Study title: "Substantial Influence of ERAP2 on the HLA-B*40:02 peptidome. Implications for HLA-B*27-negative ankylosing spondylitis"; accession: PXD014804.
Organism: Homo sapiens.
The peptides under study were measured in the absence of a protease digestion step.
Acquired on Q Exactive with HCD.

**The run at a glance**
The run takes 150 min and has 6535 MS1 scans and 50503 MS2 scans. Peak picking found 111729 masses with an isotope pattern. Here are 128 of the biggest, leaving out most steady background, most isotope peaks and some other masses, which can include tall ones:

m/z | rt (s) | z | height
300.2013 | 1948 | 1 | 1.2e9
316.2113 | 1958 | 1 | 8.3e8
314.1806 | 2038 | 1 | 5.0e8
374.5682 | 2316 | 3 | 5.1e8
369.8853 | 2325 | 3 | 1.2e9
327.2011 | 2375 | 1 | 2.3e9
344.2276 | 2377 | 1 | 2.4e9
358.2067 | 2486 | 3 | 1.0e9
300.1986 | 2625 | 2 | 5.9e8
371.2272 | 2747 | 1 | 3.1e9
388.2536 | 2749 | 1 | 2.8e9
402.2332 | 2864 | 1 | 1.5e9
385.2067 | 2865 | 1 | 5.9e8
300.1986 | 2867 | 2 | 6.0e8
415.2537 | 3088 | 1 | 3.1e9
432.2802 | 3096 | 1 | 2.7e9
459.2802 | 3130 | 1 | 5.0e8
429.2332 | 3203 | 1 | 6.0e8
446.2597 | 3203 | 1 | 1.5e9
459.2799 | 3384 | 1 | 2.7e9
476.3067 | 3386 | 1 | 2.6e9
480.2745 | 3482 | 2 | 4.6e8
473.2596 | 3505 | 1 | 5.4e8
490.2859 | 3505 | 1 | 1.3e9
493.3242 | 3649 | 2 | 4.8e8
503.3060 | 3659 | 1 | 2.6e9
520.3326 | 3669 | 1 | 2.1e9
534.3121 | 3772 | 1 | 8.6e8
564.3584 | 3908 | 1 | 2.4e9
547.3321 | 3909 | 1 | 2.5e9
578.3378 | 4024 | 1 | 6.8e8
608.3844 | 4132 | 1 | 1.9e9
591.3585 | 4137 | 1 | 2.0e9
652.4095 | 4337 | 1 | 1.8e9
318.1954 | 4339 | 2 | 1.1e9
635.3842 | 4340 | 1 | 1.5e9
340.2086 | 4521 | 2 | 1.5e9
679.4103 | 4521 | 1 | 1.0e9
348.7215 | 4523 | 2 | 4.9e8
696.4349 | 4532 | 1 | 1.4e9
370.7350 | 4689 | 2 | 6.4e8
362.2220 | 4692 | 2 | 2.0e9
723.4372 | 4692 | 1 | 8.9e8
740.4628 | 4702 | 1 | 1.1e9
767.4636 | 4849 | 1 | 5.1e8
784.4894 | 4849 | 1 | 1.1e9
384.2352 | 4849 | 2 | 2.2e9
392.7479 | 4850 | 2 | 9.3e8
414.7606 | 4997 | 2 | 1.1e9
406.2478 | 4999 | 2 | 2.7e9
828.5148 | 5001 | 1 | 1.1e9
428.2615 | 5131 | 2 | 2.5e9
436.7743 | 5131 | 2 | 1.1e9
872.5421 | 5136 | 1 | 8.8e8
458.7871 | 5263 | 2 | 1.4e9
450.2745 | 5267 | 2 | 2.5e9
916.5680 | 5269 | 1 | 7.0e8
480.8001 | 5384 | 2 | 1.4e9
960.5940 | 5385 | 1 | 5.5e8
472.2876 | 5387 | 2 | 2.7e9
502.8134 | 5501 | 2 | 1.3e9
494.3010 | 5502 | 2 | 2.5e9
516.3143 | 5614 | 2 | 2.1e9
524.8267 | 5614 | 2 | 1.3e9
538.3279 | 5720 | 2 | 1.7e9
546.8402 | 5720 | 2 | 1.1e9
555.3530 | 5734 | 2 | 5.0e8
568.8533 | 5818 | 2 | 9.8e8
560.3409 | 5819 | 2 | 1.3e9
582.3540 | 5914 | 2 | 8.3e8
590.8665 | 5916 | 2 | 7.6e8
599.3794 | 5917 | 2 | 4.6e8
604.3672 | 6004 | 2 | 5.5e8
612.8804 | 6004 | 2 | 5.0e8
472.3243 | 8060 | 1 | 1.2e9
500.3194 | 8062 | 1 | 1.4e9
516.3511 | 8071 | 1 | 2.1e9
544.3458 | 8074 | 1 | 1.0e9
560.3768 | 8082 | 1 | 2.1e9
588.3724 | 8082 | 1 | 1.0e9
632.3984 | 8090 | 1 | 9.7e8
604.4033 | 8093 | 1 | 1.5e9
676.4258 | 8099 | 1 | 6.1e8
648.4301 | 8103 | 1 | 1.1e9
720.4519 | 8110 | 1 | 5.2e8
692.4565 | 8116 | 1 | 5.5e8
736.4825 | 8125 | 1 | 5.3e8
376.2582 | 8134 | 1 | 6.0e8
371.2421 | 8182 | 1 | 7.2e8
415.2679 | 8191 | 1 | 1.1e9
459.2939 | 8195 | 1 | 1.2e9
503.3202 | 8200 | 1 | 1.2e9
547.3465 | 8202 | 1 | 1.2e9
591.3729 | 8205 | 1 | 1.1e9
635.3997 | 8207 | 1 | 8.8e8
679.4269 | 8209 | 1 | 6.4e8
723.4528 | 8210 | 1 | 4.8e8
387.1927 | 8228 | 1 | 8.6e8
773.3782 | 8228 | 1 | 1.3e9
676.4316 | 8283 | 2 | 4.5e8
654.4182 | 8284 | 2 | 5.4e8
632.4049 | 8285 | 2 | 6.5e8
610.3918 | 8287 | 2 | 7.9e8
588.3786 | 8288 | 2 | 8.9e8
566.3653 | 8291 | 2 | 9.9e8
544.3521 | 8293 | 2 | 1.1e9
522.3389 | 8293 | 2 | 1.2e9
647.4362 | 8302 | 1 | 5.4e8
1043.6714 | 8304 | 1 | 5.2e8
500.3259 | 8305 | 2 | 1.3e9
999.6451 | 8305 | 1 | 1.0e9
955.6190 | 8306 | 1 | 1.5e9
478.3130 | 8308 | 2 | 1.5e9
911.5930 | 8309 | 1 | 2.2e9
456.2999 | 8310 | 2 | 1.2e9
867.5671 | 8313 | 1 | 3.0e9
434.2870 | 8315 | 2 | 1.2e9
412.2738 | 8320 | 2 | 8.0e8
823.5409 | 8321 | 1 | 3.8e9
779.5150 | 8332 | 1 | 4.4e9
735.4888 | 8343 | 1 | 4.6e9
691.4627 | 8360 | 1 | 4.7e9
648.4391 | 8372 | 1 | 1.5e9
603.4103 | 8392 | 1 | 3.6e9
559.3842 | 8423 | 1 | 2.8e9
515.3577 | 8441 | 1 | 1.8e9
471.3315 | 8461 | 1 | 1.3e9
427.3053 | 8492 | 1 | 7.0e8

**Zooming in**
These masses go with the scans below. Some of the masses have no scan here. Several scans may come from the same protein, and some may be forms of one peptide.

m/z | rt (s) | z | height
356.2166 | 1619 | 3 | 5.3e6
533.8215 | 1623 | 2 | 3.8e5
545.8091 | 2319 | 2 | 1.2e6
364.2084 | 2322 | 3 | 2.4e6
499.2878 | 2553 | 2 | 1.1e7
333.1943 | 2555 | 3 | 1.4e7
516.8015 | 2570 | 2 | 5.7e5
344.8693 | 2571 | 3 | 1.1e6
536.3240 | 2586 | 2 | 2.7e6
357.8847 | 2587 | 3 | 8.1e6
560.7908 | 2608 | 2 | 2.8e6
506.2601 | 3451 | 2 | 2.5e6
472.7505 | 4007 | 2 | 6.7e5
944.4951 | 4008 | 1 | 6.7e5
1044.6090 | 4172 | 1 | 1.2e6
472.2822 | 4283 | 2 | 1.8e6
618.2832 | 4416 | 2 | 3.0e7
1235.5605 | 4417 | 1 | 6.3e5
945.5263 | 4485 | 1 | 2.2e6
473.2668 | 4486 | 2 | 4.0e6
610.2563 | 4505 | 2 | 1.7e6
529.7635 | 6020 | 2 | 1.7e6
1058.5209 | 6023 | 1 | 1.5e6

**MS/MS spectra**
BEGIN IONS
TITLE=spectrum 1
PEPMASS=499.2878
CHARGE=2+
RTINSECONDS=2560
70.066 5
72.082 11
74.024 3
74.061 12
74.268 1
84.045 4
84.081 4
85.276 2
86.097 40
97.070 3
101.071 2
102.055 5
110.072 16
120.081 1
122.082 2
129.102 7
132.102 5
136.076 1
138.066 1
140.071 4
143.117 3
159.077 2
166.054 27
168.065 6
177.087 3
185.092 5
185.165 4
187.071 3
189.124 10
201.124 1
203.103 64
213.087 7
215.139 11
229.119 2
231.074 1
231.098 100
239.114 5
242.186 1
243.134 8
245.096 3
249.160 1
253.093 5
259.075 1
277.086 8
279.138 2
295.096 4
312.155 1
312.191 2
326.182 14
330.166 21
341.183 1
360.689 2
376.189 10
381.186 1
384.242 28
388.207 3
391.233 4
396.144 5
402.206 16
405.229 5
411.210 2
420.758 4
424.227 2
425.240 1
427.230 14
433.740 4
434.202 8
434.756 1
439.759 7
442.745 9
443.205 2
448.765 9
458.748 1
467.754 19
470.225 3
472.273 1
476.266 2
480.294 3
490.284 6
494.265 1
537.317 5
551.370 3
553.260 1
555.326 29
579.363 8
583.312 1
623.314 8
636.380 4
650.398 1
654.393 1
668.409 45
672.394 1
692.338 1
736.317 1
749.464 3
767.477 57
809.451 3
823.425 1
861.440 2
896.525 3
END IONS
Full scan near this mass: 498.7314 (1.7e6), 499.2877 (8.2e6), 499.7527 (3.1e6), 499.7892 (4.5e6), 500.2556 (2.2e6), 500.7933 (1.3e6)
Peak labels:
132.102: y1+
189.124: y2+
326.182: y3+
427.230: y4+
555.326: y5+
668.409: y6+
767.477: y7+
384.242: y7++
896.525: y8+
448.765: y8++
231.098: b2+
330.166: b3+
672.394: b6+
809.451: b7+
405.229: b7++
433.740: b8++
537.317: y5-H2O+
650.398: y6-H2O+
749.464: y7-H2O+
439.759: y8-H2O++
213.087: b2-H2O+
312.155: b3-H2O+
425.240: b4-H2O+
74.061: a1+
203.103: a2+
490.284: prec-H2O++
201.124: int EV-CO
229.119: int EV
239.114: int TH
242.186: int LK
480.294: int LKTH
72.082: immonium V
84.045: immonium E-H2O
84.081: immonium K-NH3
86.097: immonium L/I
102.055: immonium E
110.072: immonium H
Proposed sequence: TEVLKTHGL (0.99)
From: Large ribosomal subunit protein uL13 (RPL13A, P40429)

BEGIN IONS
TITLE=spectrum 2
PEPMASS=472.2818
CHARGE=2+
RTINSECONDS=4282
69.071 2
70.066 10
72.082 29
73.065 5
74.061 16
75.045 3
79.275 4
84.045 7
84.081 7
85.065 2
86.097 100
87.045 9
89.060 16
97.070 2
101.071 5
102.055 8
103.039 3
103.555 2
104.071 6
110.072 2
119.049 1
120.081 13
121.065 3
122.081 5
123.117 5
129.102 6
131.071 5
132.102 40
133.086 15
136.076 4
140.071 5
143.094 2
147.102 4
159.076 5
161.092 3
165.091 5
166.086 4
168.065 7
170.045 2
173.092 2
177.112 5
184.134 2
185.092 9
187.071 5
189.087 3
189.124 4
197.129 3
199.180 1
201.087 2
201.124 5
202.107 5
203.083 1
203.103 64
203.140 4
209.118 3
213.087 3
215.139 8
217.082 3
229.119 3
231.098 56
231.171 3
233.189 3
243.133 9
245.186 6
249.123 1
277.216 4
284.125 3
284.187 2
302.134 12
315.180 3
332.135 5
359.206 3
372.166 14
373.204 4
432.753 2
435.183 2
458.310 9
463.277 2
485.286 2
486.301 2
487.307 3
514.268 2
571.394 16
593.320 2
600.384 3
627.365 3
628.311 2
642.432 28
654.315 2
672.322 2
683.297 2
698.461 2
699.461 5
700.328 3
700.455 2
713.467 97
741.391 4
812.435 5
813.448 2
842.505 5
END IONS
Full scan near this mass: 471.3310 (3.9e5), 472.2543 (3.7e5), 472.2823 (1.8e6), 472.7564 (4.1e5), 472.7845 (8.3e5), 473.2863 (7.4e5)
Peak labels:
132.102: y1+
189.124: y2+
458.310: y4+
571.394: y5+
642.432: y6+
713.467: y7+
842.505: y8+
231.098: b2+
302.134: b3+
213.087: b2-H2O+
284.125: b3-H2O+
74.061: a1+
203.103: a2+
463.277: prec-H2O++
173.092: int EA-CO
201.087: int EA
84.045: immonium E-H2O
86.097: immonium L/I
102.055: immonium E
Proposed sequence: TEAAIRLGL (0.99)
From: Afadin- and alpha-actinin-binding protein (SSX2IP, Q9Y2D8)

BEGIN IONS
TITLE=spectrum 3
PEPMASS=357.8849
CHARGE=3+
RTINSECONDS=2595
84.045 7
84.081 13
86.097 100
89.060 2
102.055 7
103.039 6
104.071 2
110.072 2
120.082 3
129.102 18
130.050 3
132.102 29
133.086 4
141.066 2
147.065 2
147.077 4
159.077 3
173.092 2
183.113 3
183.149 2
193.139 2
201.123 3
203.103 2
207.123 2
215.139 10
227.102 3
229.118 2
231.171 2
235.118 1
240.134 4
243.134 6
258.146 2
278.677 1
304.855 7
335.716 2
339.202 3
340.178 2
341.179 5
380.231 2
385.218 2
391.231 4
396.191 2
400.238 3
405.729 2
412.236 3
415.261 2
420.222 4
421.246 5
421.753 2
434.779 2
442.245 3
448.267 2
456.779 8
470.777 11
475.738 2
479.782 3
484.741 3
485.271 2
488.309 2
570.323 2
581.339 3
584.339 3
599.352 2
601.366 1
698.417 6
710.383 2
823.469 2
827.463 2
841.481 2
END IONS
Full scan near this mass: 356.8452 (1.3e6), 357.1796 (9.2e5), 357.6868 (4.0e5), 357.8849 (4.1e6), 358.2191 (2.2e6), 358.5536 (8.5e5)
Peak labels:
132.102: y1+
231.171: y2+
488.309: y4+
415.261: y7++
479.782: y8++
243.134: b2+
485.271: b4+
584.339: b5+
841.481: b7+
421.246: b7++
470.777: b8++
823.469: b7-H2O+
412.236: b7-H2O++
215.139: a2+
201.123: int EV-CO
229.118: int EV
240.134: int EK-H2O
258.146: int EK
84.045: immonium E-H2O
84.081: immonium K-NH3
86.097: immonium L/I
102.055: immonium E
Proposed sequence: LEKNVKEVL (0.99)
From: Dynamin-like GTPase OPA1, mitochondrial (OPA1, O60313)

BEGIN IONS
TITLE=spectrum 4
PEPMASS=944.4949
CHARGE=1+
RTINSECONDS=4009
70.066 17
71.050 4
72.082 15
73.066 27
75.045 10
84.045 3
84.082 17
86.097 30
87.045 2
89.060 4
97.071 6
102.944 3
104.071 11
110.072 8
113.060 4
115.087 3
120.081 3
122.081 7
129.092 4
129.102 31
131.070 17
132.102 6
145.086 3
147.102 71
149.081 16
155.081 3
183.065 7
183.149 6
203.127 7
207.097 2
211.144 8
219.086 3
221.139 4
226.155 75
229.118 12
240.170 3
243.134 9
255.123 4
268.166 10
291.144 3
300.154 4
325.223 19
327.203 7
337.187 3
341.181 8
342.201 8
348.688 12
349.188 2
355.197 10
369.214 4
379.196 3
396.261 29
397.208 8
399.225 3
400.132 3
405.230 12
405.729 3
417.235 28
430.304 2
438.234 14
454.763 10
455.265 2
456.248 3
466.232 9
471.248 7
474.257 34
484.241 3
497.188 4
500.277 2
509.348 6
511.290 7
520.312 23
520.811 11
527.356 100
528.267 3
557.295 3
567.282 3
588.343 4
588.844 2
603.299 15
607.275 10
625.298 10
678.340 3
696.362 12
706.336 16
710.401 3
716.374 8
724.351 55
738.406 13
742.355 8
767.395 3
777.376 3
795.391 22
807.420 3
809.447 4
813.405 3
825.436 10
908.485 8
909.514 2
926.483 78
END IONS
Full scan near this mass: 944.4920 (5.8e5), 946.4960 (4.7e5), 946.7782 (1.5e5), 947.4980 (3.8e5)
Peak labels:
207.097: y2+
417.235: y4+
474.257: y5+
603.299: y6+
229.118: b2+
342.201: b3+
471.248: b4+
528.267: b5+
738.406: b7+
825.436: b8+
399.225: y4-H2O+
456.248: y5-H2O+
807.420: b8-H2O+
926.483: prec-H2O+
268.166: int GPL
300.154: int IEG
355.197: int GPLS
397.208: int IEGP
70.066: immonium P
72.082: immonium V
84.045: immonium E-H2O
86.097: immonium L/I
Proposed sequence: VEIEGPLST (0.99)
From: Proteasome subunit beta type-4 (PSMB4, P28070)

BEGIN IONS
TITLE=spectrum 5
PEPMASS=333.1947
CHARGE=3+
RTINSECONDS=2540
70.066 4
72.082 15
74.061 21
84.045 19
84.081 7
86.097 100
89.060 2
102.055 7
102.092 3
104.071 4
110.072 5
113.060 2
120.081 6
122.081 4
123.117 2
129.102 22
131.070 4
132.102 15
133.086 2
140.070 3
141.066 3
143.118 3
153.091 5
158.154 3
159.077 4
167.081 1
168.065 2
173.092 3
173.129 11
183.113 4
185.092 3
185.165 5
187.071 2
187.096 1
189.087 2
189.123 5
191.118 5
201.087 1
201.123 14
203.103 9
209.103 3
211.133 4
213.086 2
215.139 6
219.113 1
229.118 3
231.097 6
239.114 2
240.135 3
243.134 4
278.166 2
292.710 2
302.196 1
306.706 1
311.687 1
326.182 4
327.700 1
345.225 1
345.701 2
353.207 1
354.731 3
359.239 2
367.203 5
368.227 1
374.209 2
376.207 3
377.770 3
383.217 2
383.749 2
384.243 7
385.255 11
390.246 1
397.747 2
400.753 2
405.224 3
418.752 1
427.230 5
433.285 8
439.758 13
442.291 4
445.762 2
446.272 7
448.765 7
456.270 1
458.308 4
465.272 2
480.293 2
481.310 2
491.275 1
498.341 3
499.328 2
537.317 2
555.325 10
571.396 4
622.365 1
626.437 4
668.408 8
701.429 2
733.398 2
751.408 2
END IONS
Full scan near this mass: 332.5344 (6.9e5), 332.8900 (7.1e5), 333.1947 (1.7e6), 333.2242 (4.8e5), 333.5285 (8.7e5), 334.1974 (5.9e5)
Same neutral mass as scan 1, in a different charge state and at about the same time. The peaks in common include that scan's y1+, y2+, y3+, y4+, y5+, y6+, y7++ and y8++.
Peak labels:
132.102: y1+
189.123: y2+
326.182: y3+
427.230: y4+
555.325: y5+
278.166: y5++
668.408: y6+
384.243: y7++
448.765: y8++
231.097: b2+
537.317: y5-H2O+
439.758: y8-H2O++
213.086: b2-H2O+
74.061: a1+
203.103: a2+
201.123: int EV-CO
229.118: int EV
239.114: int TH
480.293: int LKTH
72.082: immonium V
84.045: immonium E-H2O
84.081: immonium K-NH3
86.097: immonium L/I
102.055: immonium E
110.072: immonium H
Proposed sequence: TEVLKTHGL (0.99)
From: Large ribosomal subunit protein uL13 (RPL13A, P40429)

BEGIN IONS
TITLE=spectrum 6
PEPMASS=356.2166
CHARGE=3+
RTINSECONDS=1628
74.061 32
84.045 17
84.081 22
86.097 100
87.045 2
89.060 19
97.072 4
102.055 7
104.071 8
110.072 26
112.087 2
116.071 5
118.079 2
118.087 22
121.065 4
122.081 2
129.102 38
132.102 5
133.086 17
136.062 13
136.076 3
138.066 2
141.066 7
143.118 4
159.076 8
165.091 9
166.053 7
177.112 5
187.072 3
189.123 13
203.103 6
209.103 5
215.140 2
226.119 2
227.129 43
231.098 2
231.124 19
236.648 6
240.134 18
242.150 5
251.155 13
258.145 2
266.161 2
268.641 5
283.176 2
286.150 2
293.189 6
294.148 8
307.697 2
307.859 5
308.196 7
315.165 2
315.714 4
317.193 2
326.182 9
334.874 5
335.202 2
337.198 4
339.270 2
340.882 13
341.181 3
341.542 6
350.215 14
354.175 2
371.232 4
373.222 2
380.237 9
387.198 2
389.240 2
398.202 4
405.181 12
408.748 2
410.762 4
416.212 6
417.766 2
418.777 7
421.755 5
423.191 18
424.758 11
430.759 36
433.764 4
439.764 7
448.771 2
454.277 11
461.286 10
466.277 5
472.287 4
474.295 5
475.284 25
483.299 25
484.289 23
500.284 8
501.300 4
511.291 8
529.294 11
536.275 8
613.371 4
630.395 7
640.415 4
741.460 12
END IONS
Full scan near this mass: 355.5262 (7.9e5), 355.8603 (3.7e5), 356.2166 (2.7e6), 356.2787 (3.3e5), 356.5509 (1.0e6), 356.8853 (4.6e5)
Peak labels:
118.087: y1+
189.123: y2+
326.182: y3+
454.277: y4+
418.777: y7++
483.299: y8++
231.098: b2+
387.198: b3+
500.284: b4+
613.371: b5+
741.460: b6+
371.232: b6++
439.764: b7++
475.284: b8++
474.295: y8-H2O++
430.759: b7-H2O++
466.277: b8-H2O++
74.061: a1+
203.103: a2+
472.287: a4+
350.215: prec-H2O+++
337.198: int KHA
84.045: immonium E-H2O
84.081: immonium K-NH3
86.097: immonium L/I
102.055: immonium E
110.072: immonium H
112.087: immonium R-NH3
Proposed sequence: TERLIKHAV (0.99)
From: 116 kDa U5 small nuclear ribonucleoprotein component (EFTUD2, Q15029)

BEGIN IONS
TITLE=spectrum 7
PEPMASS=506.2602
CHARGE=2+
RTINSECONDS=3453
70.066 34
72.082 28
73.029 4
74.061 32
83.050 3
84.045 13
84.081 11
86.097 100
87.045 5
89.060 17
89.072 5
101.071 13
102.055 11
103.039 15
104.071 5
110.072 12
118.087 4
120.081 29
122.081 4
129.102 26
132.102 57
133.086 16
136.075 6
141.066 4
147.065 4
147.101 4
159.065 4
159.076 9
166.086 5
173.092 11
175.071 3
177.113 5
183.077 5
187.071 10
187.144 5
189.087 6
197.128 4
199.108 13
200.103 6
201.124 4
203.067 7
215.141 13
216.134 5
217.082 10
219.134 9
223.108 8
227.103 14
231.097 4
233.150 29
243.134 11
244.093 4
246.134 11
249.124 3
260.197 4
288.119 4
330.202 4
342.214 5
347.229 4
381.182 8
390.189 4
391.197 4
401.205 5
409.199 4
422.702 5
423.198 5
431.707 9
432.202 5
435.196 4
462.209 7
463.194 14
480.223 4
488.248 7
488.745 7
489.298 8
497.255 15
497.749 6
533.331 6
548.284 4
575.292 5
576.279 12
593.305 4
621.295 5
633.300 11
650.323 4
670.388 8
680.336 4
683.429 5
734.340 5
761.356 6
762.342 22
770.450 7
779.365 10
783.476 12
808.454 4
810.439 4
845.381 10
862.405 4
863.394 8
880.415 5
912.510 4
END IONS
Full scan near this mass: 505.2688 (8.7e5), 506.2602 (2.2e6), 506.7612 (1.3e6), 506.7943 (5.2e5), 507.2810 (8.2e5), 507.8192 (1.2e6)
Peak labels:
132.102: y1+
233.150: y2+
244.093: b2+
480.223: b4+
593.305: b5+
650.323: b6+
779.365: b7+
390.189: b7++
880.415: b8+
215.141: y2-H2O+
401.205: y4-H2O+
462.209: b4-H2O+
463.194: b4-NH3+
575.292: b5-H2O+
576.279: b5-NH3+
633.300: b6-NH3+
761.356: b7-H2O+
762.342: b7-NH3+
381.182: b7-H2O++
862.405: b8-H2O+
863.394: b8-NH3+
431.707: b8-H2O++
432.202: b8-NH3++
101.071: a1+
497.255: prec-H2O++
497.749: prec-NH3++
159.076: int GE-CO
187.071: int GE
231.097: int ET
288.119: int GET
72.082: immonium V
74.061: immonium T
84.045: immonium E-H2O
86.097: immonium L/I
102.055: immonium E
110.072: immonium H
Proposed sequence: QDVHLGETL (0.95)
From: Ubiquitin carboxyl-terminal hydrolase isozyme L5 (UCHL5, Q9Y5K5)

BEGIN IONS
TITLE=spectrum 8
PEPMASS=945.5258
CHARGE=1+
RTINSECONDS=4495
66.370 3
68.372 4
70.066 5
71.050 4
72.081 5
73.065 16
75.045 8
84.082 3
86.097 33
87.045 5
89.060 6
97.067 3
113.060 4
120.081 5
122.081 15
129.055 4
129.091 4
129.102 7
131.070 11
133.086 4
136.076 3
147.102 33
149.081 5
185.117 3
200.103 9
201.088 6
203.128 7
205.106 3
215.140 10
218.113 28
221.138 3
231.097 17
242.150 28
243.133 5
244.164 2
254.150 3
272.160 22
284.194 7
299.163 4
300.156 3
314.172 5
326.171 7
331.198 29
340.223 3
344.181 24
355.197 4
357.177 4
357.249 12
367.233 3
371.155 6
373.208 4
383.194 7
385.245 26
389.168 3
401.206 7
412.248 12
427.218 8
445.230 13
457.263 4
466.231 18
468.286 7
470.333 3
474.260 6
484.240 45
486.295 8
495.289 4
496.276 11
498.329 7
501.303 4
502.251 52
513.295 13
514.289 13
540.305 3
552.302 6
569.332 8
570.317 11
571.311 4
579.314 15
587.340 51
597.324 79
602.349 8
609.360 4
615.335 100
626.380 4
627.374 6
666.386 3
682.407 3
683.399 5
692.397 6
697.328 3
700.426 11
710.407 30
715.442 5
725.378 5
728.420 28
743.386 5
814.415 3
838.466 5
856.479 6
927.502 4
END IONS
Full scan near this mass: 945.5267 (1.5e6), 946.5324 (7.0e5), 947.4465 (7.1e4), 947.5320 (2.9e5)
Peak labels:
218.113: y2+
331.198: y3+
501.303: y5+
602.349: y6+
715.442: y7+
231.097: b2+
344.181: b3+
445.230: b4+
502.251: b5+
615.335: b6+
728.420: b7+
856.479: b8+
200.103: y2-H2O+
427.218: b4-H2O+
484.240: b5-H2O+
597.324: b6-H2O+
710.407: b7-H2O+
838.466: b8-H2O+
474.260: a5+
587.340: a6+
700.426: a7+
215.140: int LT
242.150: int IQ
243.133: int EL
254.150: int LTG-H2O
272.160: int LTG
385.245: int LTGI
401.206: int ELTG
86.097: immonium L/I
Proposed sequence: TELTGIIQA (0.99)
From: ERI1 exoribonuclease 3 (ERI3, O43414)

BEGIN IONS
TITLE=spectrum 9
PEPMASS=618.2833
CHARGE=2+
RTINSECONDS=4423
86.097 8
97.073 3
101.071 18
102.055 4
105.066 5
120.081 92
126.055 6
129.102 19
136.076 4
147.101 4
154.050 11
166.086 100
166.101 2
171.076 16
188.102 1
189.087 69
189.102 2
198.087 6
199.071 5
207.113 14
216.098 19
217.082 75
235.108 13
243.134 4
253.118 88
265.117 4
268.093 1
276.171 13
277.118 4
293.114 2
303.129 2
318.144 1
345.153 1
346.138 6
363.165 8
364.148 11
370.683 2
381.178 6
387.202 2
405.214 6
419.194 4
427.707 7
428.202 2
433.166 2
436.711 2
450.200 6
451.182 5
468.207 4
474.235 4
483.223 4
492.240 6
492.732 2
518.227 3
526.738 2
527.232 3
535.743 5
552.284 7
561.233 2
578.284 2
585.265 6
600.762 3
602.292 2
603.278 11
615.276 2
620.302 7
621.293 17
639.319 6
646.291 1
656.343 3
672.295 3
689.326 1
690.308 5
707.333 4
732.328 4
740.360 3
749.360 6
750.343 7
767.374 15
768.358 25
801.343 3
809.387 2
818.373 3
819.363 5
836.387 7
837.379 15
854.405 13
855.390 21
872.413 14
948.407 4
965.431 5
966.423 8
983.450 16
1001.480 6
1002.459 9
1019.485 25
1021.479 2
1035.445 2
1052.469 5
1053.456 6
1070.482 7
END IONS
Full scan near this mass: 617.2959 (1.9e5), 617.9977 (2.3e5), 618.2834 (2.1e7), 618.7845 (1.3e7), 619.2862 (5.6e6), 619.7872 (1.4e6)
Peak labels:
166.086: y1+
253.118: y2+
381.178: y3+
468.207: y4+
615.276: y5+
872.413: y7+
436.711: y7++
1019.485: y8+
217.082: b2+
364.148: b3+
492.240: b4+
621.293: b5+
768.358: b6+
855.390: b7+
428.202: b7++
983.450: b8+
1070.482: b9+
535.743: b9++
235.108: y2-H2O+
363.165: y3-H2O+
450.200: y4-H2O+
451.182: y4-NH3+
854.405: y7-H2O+
427.707: y7-H2O++
1001.480: y8-H2O+
1002.459: y8-NH3+
199.071: b2-H2O+
346.138: b3-H2O+
474.235: b4-H2O+
603.278: b5-H2O+
750.343: b6-H2O+
837.379: b7-H2O+
419.194: b7-H2O++
965.431: b8-H2O+
966.423: b8-NH3+
483.223: b8-H2O++
1052.469: b9-H2O+
1053.456: b9-NH3+
526.738: b9-H2O++
527.232: b9-NH3++
189.087: a2+
740.360: a6+
188.102: int SQ-CO
198.087: int SQ-H2O
216.098: int SQ
276.171: int FK
277.118: int EF
303.129: int SQS
387.202: int EFK-H2O
405.214: int EFK
552.284: int FKEF
101.071: immonium Q
102.055: immonium E
120.081: immonium F
Proposed sequence: SEFKEFSQSF (0.99)
From: Ubiquitin carboxyl-terminal hydrolase isozyme L5 (UCHL5, Q9Y5K5)

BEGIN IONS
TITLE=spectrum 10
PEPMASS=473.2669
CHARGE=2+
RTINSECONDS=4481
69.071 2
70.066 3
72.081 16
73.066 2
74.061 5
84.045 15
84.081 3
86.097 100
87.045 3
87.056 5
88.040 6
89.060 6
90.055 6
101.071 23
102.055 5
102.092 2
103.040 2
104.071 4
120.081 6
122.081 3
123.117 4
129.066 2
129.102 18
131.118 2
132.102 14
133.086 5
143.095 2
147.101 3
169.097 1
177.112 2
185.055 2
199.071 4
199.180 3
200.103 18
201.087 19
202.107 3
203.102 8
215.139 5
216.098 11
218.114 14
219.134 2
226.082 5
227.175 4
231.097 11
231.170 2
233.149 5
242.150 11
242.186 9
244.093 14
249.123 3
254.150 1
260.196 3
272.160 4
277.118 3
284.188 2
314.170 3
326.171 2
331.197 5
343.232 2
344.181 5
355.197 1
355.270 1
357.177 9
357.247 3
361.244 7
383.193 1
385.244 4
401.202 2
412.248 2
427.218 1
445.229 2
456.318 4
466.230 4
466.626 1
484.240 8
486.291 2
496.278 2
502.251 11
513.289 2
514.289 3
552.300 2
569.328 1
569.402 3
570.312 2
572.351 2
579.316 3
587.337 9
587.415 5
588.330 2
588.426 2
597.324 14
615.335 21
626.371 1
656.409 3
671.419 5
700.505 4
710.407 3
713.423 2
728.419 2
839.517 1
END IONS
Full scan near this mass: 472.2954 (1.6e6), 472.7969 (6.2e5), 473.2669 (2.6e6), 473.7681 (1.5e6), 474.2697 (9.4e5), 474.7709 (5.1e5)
Same neutral mass as scan 8, in a different charge state and at about the same time. The peaks in common include that scan's b2+, b3+, b4+, b5+, b6+, b7+, y2+ and y3+.
Peak labels:
90.055: y1+
218.114: y2+
331.197: y3+
231.097: b2+
344.181: b3+
445.229: b4+
502.251: b5+
615.335: b6+
728.419: b7+
200.103: y2-H2O+
201.087: y2-NH3+
314.170: y3-NH3+
326.171: b3-H2O+
427.218: b4-H2O+
484.240: b5-H2O+
597.324: b6-H2O+
710.407: b7-H2O+
74.061: a1+
203.102: a2+
587.337: a6+
254.150: int LTG-H2O
272.160: int LTG
385.244: int LTGI
401.202: int ELTG
84.045: immonium E-H2O
86.097: immonium L/I
101.071: immonium Q
102.055: immonium E
Proposed sequence: TELTGIIQA (0.99)
From: ERI1 exoribonuclease 3 (ERI3, O43414)

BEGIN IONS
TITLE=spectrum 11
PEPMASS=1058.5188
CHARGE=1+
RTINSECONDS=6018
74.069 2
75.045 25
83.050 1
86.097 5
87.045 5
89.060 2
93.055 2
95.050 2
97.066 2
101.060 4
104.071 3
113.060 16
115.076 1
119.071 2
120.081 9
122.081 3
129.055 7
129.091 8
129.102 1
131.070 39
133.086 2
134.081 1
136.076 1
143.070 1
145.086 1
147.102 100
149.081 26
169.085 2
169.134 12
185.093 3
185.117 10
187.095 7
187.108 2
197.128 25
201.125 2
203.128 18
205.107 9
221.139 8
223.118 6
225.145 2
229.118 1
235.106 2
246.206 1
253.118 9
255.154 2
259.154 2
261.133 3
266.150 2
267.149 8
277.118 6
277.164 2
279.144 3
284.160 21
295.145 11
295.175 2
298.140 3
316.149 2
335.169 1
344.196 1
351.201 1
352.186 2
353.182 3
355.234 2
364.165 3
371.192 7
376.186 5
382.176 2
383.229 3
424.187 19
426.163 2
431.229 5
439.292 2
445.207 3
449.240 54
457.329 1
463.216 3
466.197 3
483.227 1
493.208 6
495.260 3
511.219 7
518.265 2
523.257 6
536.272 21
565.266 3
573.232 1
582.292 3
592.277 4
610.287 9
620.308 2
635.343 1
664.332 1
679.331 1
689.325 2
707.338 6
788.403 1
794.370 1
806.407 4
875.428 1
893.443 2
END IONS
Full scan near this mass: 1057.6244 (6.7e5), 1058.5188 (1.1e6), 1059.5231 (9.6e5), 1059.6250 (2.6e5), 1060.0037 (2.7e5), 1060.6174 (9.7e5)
Peak labels:
253.118: y2+
352.186: y3+
449.240: y4+
536.272: y5+
635.343: y6+
295.145: b2+
424.187: b3+
523.257: b4+
610.287: b5+
707.338: b6+
806.407: b7+
893.443: b8+
235.106: y2-H2O+
431.229: y4-H2O+
518.265: y5-H2O+
592.277: b5-H2O+
689.325: b6-H2O+
788.403: b7-H2O+
875.428: b8-H2O+
267.149: a2+
495.260: a4+
582.292: a5+
266.150: int VSP-H2O
284.160: int VSP
298.140: int EVS-H2O
316.149: int EVS
371.192: int SPVS
376.186: int FEV
383.229: int VSPV
463.216: int FEVS
120.081: immonium F
Proposed sequence: FFEVSPVSF (0.99)
From: Prolyl 3-hydroxylase OGFOD1 (OGFOD1, Q8N543)

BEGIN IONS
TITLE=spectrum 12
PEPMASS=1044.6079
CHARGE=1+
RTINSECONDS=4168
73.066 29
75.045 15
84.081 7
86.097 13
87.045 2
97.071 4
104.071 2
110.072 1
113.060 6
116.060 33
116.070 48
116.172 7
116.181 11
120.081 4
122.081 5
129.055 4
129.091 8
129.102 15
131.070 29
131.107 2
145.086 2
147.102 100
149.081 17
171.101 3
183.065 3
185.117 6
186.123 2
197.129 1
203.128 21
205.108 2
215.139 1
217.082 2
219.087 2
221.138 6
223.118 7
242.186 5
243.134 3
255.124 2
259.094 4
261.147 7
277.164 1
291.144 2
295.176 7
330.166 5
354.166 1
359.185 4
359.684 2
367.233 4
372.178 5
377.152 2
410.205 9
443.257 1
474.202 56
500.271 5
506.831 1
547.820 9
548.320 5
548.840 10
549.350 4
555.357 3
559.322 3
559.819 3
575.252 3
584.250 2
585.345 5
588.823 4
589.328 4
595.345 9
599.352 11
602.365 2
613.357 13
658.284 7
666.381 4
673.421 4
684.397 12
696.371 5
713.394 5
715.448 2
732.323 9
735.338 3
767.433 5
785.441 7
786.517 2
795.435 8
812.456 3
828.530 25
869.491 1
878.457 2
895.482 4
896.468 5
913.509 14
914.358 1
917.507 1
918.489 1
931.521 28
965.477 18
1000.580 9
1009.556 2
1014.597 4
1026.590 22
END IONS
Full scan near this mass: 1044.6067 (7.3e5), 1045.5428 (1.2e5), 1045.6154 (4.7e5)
Peak labels:
602.365: y5+
715.448: y6+
828.530: y7+
217.082: b2+
330.166: b3+
599.352: b5+
713.394: b6+
812.456: b7+
913.509: b8+
215.139: y2-H2O+
696.371: b6-NH3+
795.435: b7-NH3+
1026.590: prec-H2O+
86.097: immonium L/I
Proposed sequence: SELIRNVTL (0.99)
From: 116 kDa U5 small nuclear ribonucleoprotein component (EFTUD2, Q15029)

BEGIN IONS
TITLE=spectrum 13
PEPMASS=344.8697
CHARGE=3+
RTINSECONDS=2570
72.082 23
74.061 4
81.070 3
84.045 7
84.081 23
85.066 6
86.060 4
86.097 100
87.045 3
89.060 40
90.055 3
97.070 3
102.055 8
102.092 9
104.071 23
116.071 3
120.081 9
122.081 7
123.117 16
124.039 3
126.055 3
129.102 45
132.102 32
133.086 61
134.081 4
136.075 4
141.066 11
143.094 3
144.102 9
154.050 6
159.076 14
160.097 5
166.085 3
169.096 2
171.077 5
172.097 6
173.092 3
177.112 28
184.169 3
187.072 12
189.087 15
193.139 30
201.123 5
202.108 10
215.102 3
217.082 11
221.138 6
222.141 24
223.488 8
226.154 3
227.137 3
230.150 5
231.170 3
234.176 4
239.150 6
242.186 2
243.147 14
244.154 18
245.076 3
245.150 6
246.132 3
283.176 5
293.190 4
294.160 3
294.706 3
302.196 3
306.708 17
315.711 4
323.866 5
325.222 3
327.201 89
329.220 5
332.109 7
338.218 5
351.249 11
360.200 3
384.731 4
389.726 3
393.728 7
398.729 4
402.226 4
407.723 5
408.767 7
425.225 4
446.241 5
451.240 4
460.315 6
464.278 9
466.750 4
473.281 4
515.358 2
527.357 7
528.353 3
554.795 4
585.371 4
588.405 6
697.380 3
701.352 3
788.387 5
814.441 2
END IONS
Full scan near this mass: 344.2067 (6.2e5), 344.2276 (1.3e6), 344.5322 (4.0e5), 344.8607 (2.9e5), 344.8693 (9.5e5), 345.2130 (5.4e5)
Peak labels:
132.102: y1+
231.170: y2+
460.315: y4+
588.405: y5+
294.706: y5++
351.249: y6++
408.767: y7++
473.281: y8++
217.082: b2+
332.109: b3+
464.278: y8-H2O++
189.087: a2+
329.220: int TKV
72.082: immonium V
74.061: immonium T
84.045: immonium E-H2O
84.081: immonium K-NH3
86.097: immonium L/I
102.055: immonium E
Proposed sequence: SEDLKTKVL (0.99)
From: Exocyst complex component 3 (EXOC3, O60645)

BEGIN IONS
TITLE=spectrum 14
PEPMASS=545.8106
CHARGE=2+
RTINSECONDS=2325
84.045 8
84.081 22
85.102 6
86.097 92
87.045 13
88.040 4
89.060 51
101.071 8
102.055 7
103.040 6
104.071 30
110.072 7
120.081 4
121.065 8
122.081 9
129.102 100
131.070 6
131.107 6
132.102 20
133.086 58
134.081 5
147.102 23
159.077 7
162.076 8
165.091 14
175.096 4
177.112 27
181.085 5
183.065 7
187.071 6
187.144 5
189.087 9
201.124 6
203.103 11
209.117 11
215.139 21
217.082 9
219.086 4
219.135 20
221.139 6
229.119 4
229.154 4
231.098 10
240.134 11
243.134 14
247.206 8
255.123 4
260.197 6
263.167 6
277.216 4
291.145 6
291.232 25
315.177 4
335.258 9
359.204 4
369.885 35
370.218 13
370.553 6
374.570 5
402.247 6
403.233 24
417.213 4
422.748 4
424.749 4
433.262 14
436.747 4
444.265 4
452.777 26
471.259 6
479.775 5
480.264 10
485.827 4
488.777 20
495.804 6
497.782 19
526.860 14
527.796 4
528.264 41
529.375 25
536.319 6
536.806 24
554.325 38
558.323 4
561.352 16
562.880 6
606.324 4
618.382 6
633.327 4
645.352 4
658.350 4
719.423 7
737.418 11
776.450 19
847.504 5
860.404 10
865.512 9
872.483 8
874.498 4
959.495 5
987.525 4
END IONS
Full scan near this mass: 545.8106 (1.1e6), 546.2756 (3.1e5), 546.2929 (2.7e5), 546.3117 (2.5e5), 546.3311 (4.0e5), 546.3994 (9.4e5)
Peak labels:
132.102: y1+
219.135: y2+
433.262: y4+
618.382: y6+
719.423: y7+
776.450: y8+
452.777: y9++
187.071: b2+
658.350: b7+
872.483: b9+
436.747: b9++
480.264: b10++
201.124: y2-H2O+
444.265: y9-NH3++
471.259: b10-H2O++
159.077: a2+
536.806: prec-H2O++
84.045: immonium E-H2O
84.081: immonium K-NH3
86.097: immonium L/I
102.055: immonium E
Proposed sequence: GEKGTGKTLSL (0.99)
From: Small ribosomal subunit protein mS29 (DAP3, P51398)

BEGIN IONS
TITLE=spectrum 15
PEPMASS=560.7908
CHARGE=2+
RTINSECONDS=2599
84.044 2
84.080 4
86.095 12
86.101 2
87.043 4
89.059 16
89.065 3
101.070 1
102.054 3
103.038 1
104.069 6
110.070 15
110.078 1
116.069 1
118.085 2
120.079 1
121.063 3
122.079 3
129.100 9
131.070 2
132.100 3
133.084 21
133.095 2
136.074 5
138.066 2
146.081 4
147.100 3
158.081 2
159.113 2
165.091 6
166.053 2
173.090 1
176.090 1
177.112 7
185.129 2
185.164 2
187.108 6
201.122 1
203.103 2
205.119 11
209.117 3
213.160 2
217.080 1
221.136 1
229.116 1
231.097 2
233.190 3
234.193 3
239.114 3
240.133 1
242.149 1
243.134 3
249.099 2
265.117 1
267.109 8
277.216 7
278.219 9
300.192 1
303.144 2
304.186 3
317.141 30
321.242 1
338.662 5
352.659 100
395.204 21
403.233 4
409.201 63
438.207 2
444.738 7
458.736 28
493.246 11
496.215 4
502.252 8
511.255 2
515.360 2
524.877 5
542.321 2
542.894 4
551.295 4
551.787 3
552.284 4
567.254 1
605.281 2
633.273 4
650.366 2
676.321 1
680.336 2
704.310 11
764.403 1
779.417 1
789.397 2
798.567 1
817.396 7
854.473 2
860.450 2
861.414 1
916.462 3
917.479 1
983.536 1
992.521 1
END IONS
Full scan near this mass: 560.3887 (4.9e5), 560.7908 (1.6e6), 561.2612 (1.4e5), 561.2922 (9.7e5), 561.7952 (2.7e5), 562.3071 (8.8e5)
Peak labels:
118.085: y1+
205.119: y2+
304.186: y3+
854.473: y9+
267.109: b2+
496.215: b5+
633.273: b6+
317.141: b6++
704.310: b7+
352.659: b7++
817.396: b8+
409.201: b8++
916.462: b9+
458.736: b9++
502.252: b10++
187.108: y2-H2O+
249.099: b2-H2O+
493.246: b10-H2O++
239.114: a2+
605.281: a6+
789.397: a8+
551.787: prec-H2O++
185.129: int AI
185.164: int IV-CO
213.160: int IV
217.080: int ES
300.192: int IVS
84.044: immonium E-H2O
86.095: immonium L/I
102.054: immonium E
110.070: immonium H
552.284: prec-H2O++ iso1
Proposed sequence: HESAAHAIVSV (0.99)
From: Nucleolysin TIAR (TIAL1, Q01085) (or a close relative)

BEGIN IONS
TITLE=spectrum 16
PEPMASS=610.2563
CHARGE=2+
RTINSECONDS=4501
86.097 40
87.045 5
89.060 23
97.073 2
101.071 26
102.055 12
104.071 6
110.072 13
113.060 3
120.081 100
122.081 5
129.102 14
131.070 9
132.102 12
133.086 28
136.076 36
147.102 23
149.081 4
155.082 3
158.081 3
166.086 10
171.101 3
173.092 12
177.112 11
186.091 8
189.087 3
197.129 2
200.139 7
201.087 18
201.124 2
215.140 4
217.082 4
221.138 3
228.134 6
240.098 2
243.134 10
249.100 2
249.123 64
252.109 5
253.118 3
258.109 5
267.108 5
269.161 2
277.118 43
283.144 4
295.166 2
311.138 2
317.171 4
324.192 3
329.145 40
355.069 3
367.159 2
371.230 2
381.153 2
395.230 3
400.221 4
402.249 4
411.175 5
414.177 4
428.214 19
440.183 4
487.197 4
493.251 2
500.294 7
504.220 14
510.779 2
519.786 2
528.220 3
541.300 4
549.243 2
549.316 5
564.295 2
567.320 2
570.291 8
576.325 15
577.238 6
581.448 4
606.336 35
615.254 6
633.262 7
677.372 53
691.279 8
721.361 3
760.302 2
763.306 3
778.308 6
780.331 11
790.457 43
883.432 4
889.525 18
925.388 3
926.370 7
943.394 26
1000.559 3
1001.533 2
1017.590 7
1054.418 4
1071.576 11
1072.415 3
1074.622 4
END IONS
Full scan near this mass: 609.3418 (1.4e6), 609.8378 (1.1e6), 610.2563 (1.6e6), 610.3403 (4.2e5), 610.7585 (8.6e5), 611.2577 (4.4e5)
Peak labels:
166.086: y1+
253.118: y2+
367.159: y3+
504.220: y4+
633.262: y5+
780.331: y6+
943.394: y7+
277.118: b2+
440.183: b3+
1054.418: b8+
487.197: y4-NH3+
615.254: y5-H2O+
763.306: y6-NH3+
925.388: y7-H2O+
926.370: y7-NH3+
249.123: a2+
381.153: int EHN
414.177: int FEH
528.220: int FEHN
577.238: int YFEH
102.055: immonium E
110.072: immonium H
120.081: immonium F
136.076: immonium Y
Proposed sequence: FEYFEHNSF (0.99)
From: Unconventional myosin-VI (MYO6, Q9UM54)
Likely co-fragmented peptide: AEQVIAGFNRL (2+, m/z 609.34): y1+ 132.102, b2+ 201.087, b3+ 329.145, y3+ 402.249, b4+ 428.214, b5+ 541.300, y4+ 549.316, y5+ 606.336, y6+ 677.372, y7+ 790.457, y8+ 889.525, y9+ 1017.590

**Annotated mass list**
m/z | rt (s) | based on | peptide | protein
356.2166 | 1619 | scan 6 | TERLIKHAV | EFTUD2
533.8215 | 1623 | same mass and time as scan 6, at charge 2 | TERLIKHAV | EFTUD2
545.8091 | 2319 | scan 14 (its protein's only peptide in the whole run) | GEKGTGKTLSL | DAP3 (rests on one peptide)
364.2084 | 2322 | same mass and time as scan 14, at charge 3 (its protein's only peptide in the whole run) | GEKGTGKTLSL | DAP3 (rests on one peptide)
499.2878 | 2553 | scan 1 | TEVLKTHGL | RPL13A
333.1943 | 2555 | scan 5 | TEVLKTHGL | RPL13A
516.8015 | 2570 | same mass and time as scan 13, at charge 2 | SEDLKTKVL | EXOC3
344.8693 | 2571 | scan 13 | SEDLKTKVL | EXOC3
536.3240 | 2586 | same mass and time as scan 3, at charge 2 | LEKNVKEVL | OPA1
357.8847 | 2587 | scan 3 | LEKNVKEVL | OPA1
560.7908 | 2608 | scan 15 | HESAAHAIVSV | TIAL1 (or a close relative)
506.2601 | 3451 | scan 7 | QDVHLGETL | UCHL5
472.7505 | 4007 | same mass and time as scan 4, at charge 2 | VEIEGPLST | PSMB4
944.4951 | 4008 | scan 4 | VEIEGPLST | PSMB4
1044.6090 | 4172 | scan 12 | SELIRNVTL | EFTUD2
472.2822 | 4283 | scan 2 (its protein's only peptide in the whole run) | TEAAIRLGL | SSX2IP (rests on one peptide)
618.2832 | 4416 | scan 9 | SEFKEFSQSF | UCHL5
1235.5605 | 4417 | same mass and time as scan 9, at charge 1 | SEFKEFSQSF | UCHL5
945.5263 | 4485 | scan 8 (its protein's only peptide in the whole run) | TELTGIIQA | ERI3 (rests on one peptide)
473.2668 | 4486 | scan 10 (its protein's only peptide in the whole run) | TELTGIIQA | ERI3 (rests on one peptide)
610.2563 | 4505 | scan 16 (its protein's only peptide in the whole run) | FEYFEHNSF | MYO6 (rests on one peptide)
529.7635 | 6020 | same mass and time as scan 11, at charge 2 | FFEVSPVSF | OGFOD1
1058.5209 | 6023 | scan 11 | FFEVSPVSF | OGFOD1

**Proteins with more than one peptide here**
- Scans 6 and 12: 2 peptides of 116 kDa U5 small nuclear ribonucleoprotein component (EFTUD2, Q15029). These scans cover residues 126-134 and 239-247 of its 972 residues.
- Scans 7 and 9: 2 peptides of Ubiquitin carboxyl-terminal hydrolase isozyme L5 (UCHL5, Q9Y5K5). These scans cover residues 103-121 of its 329 residues.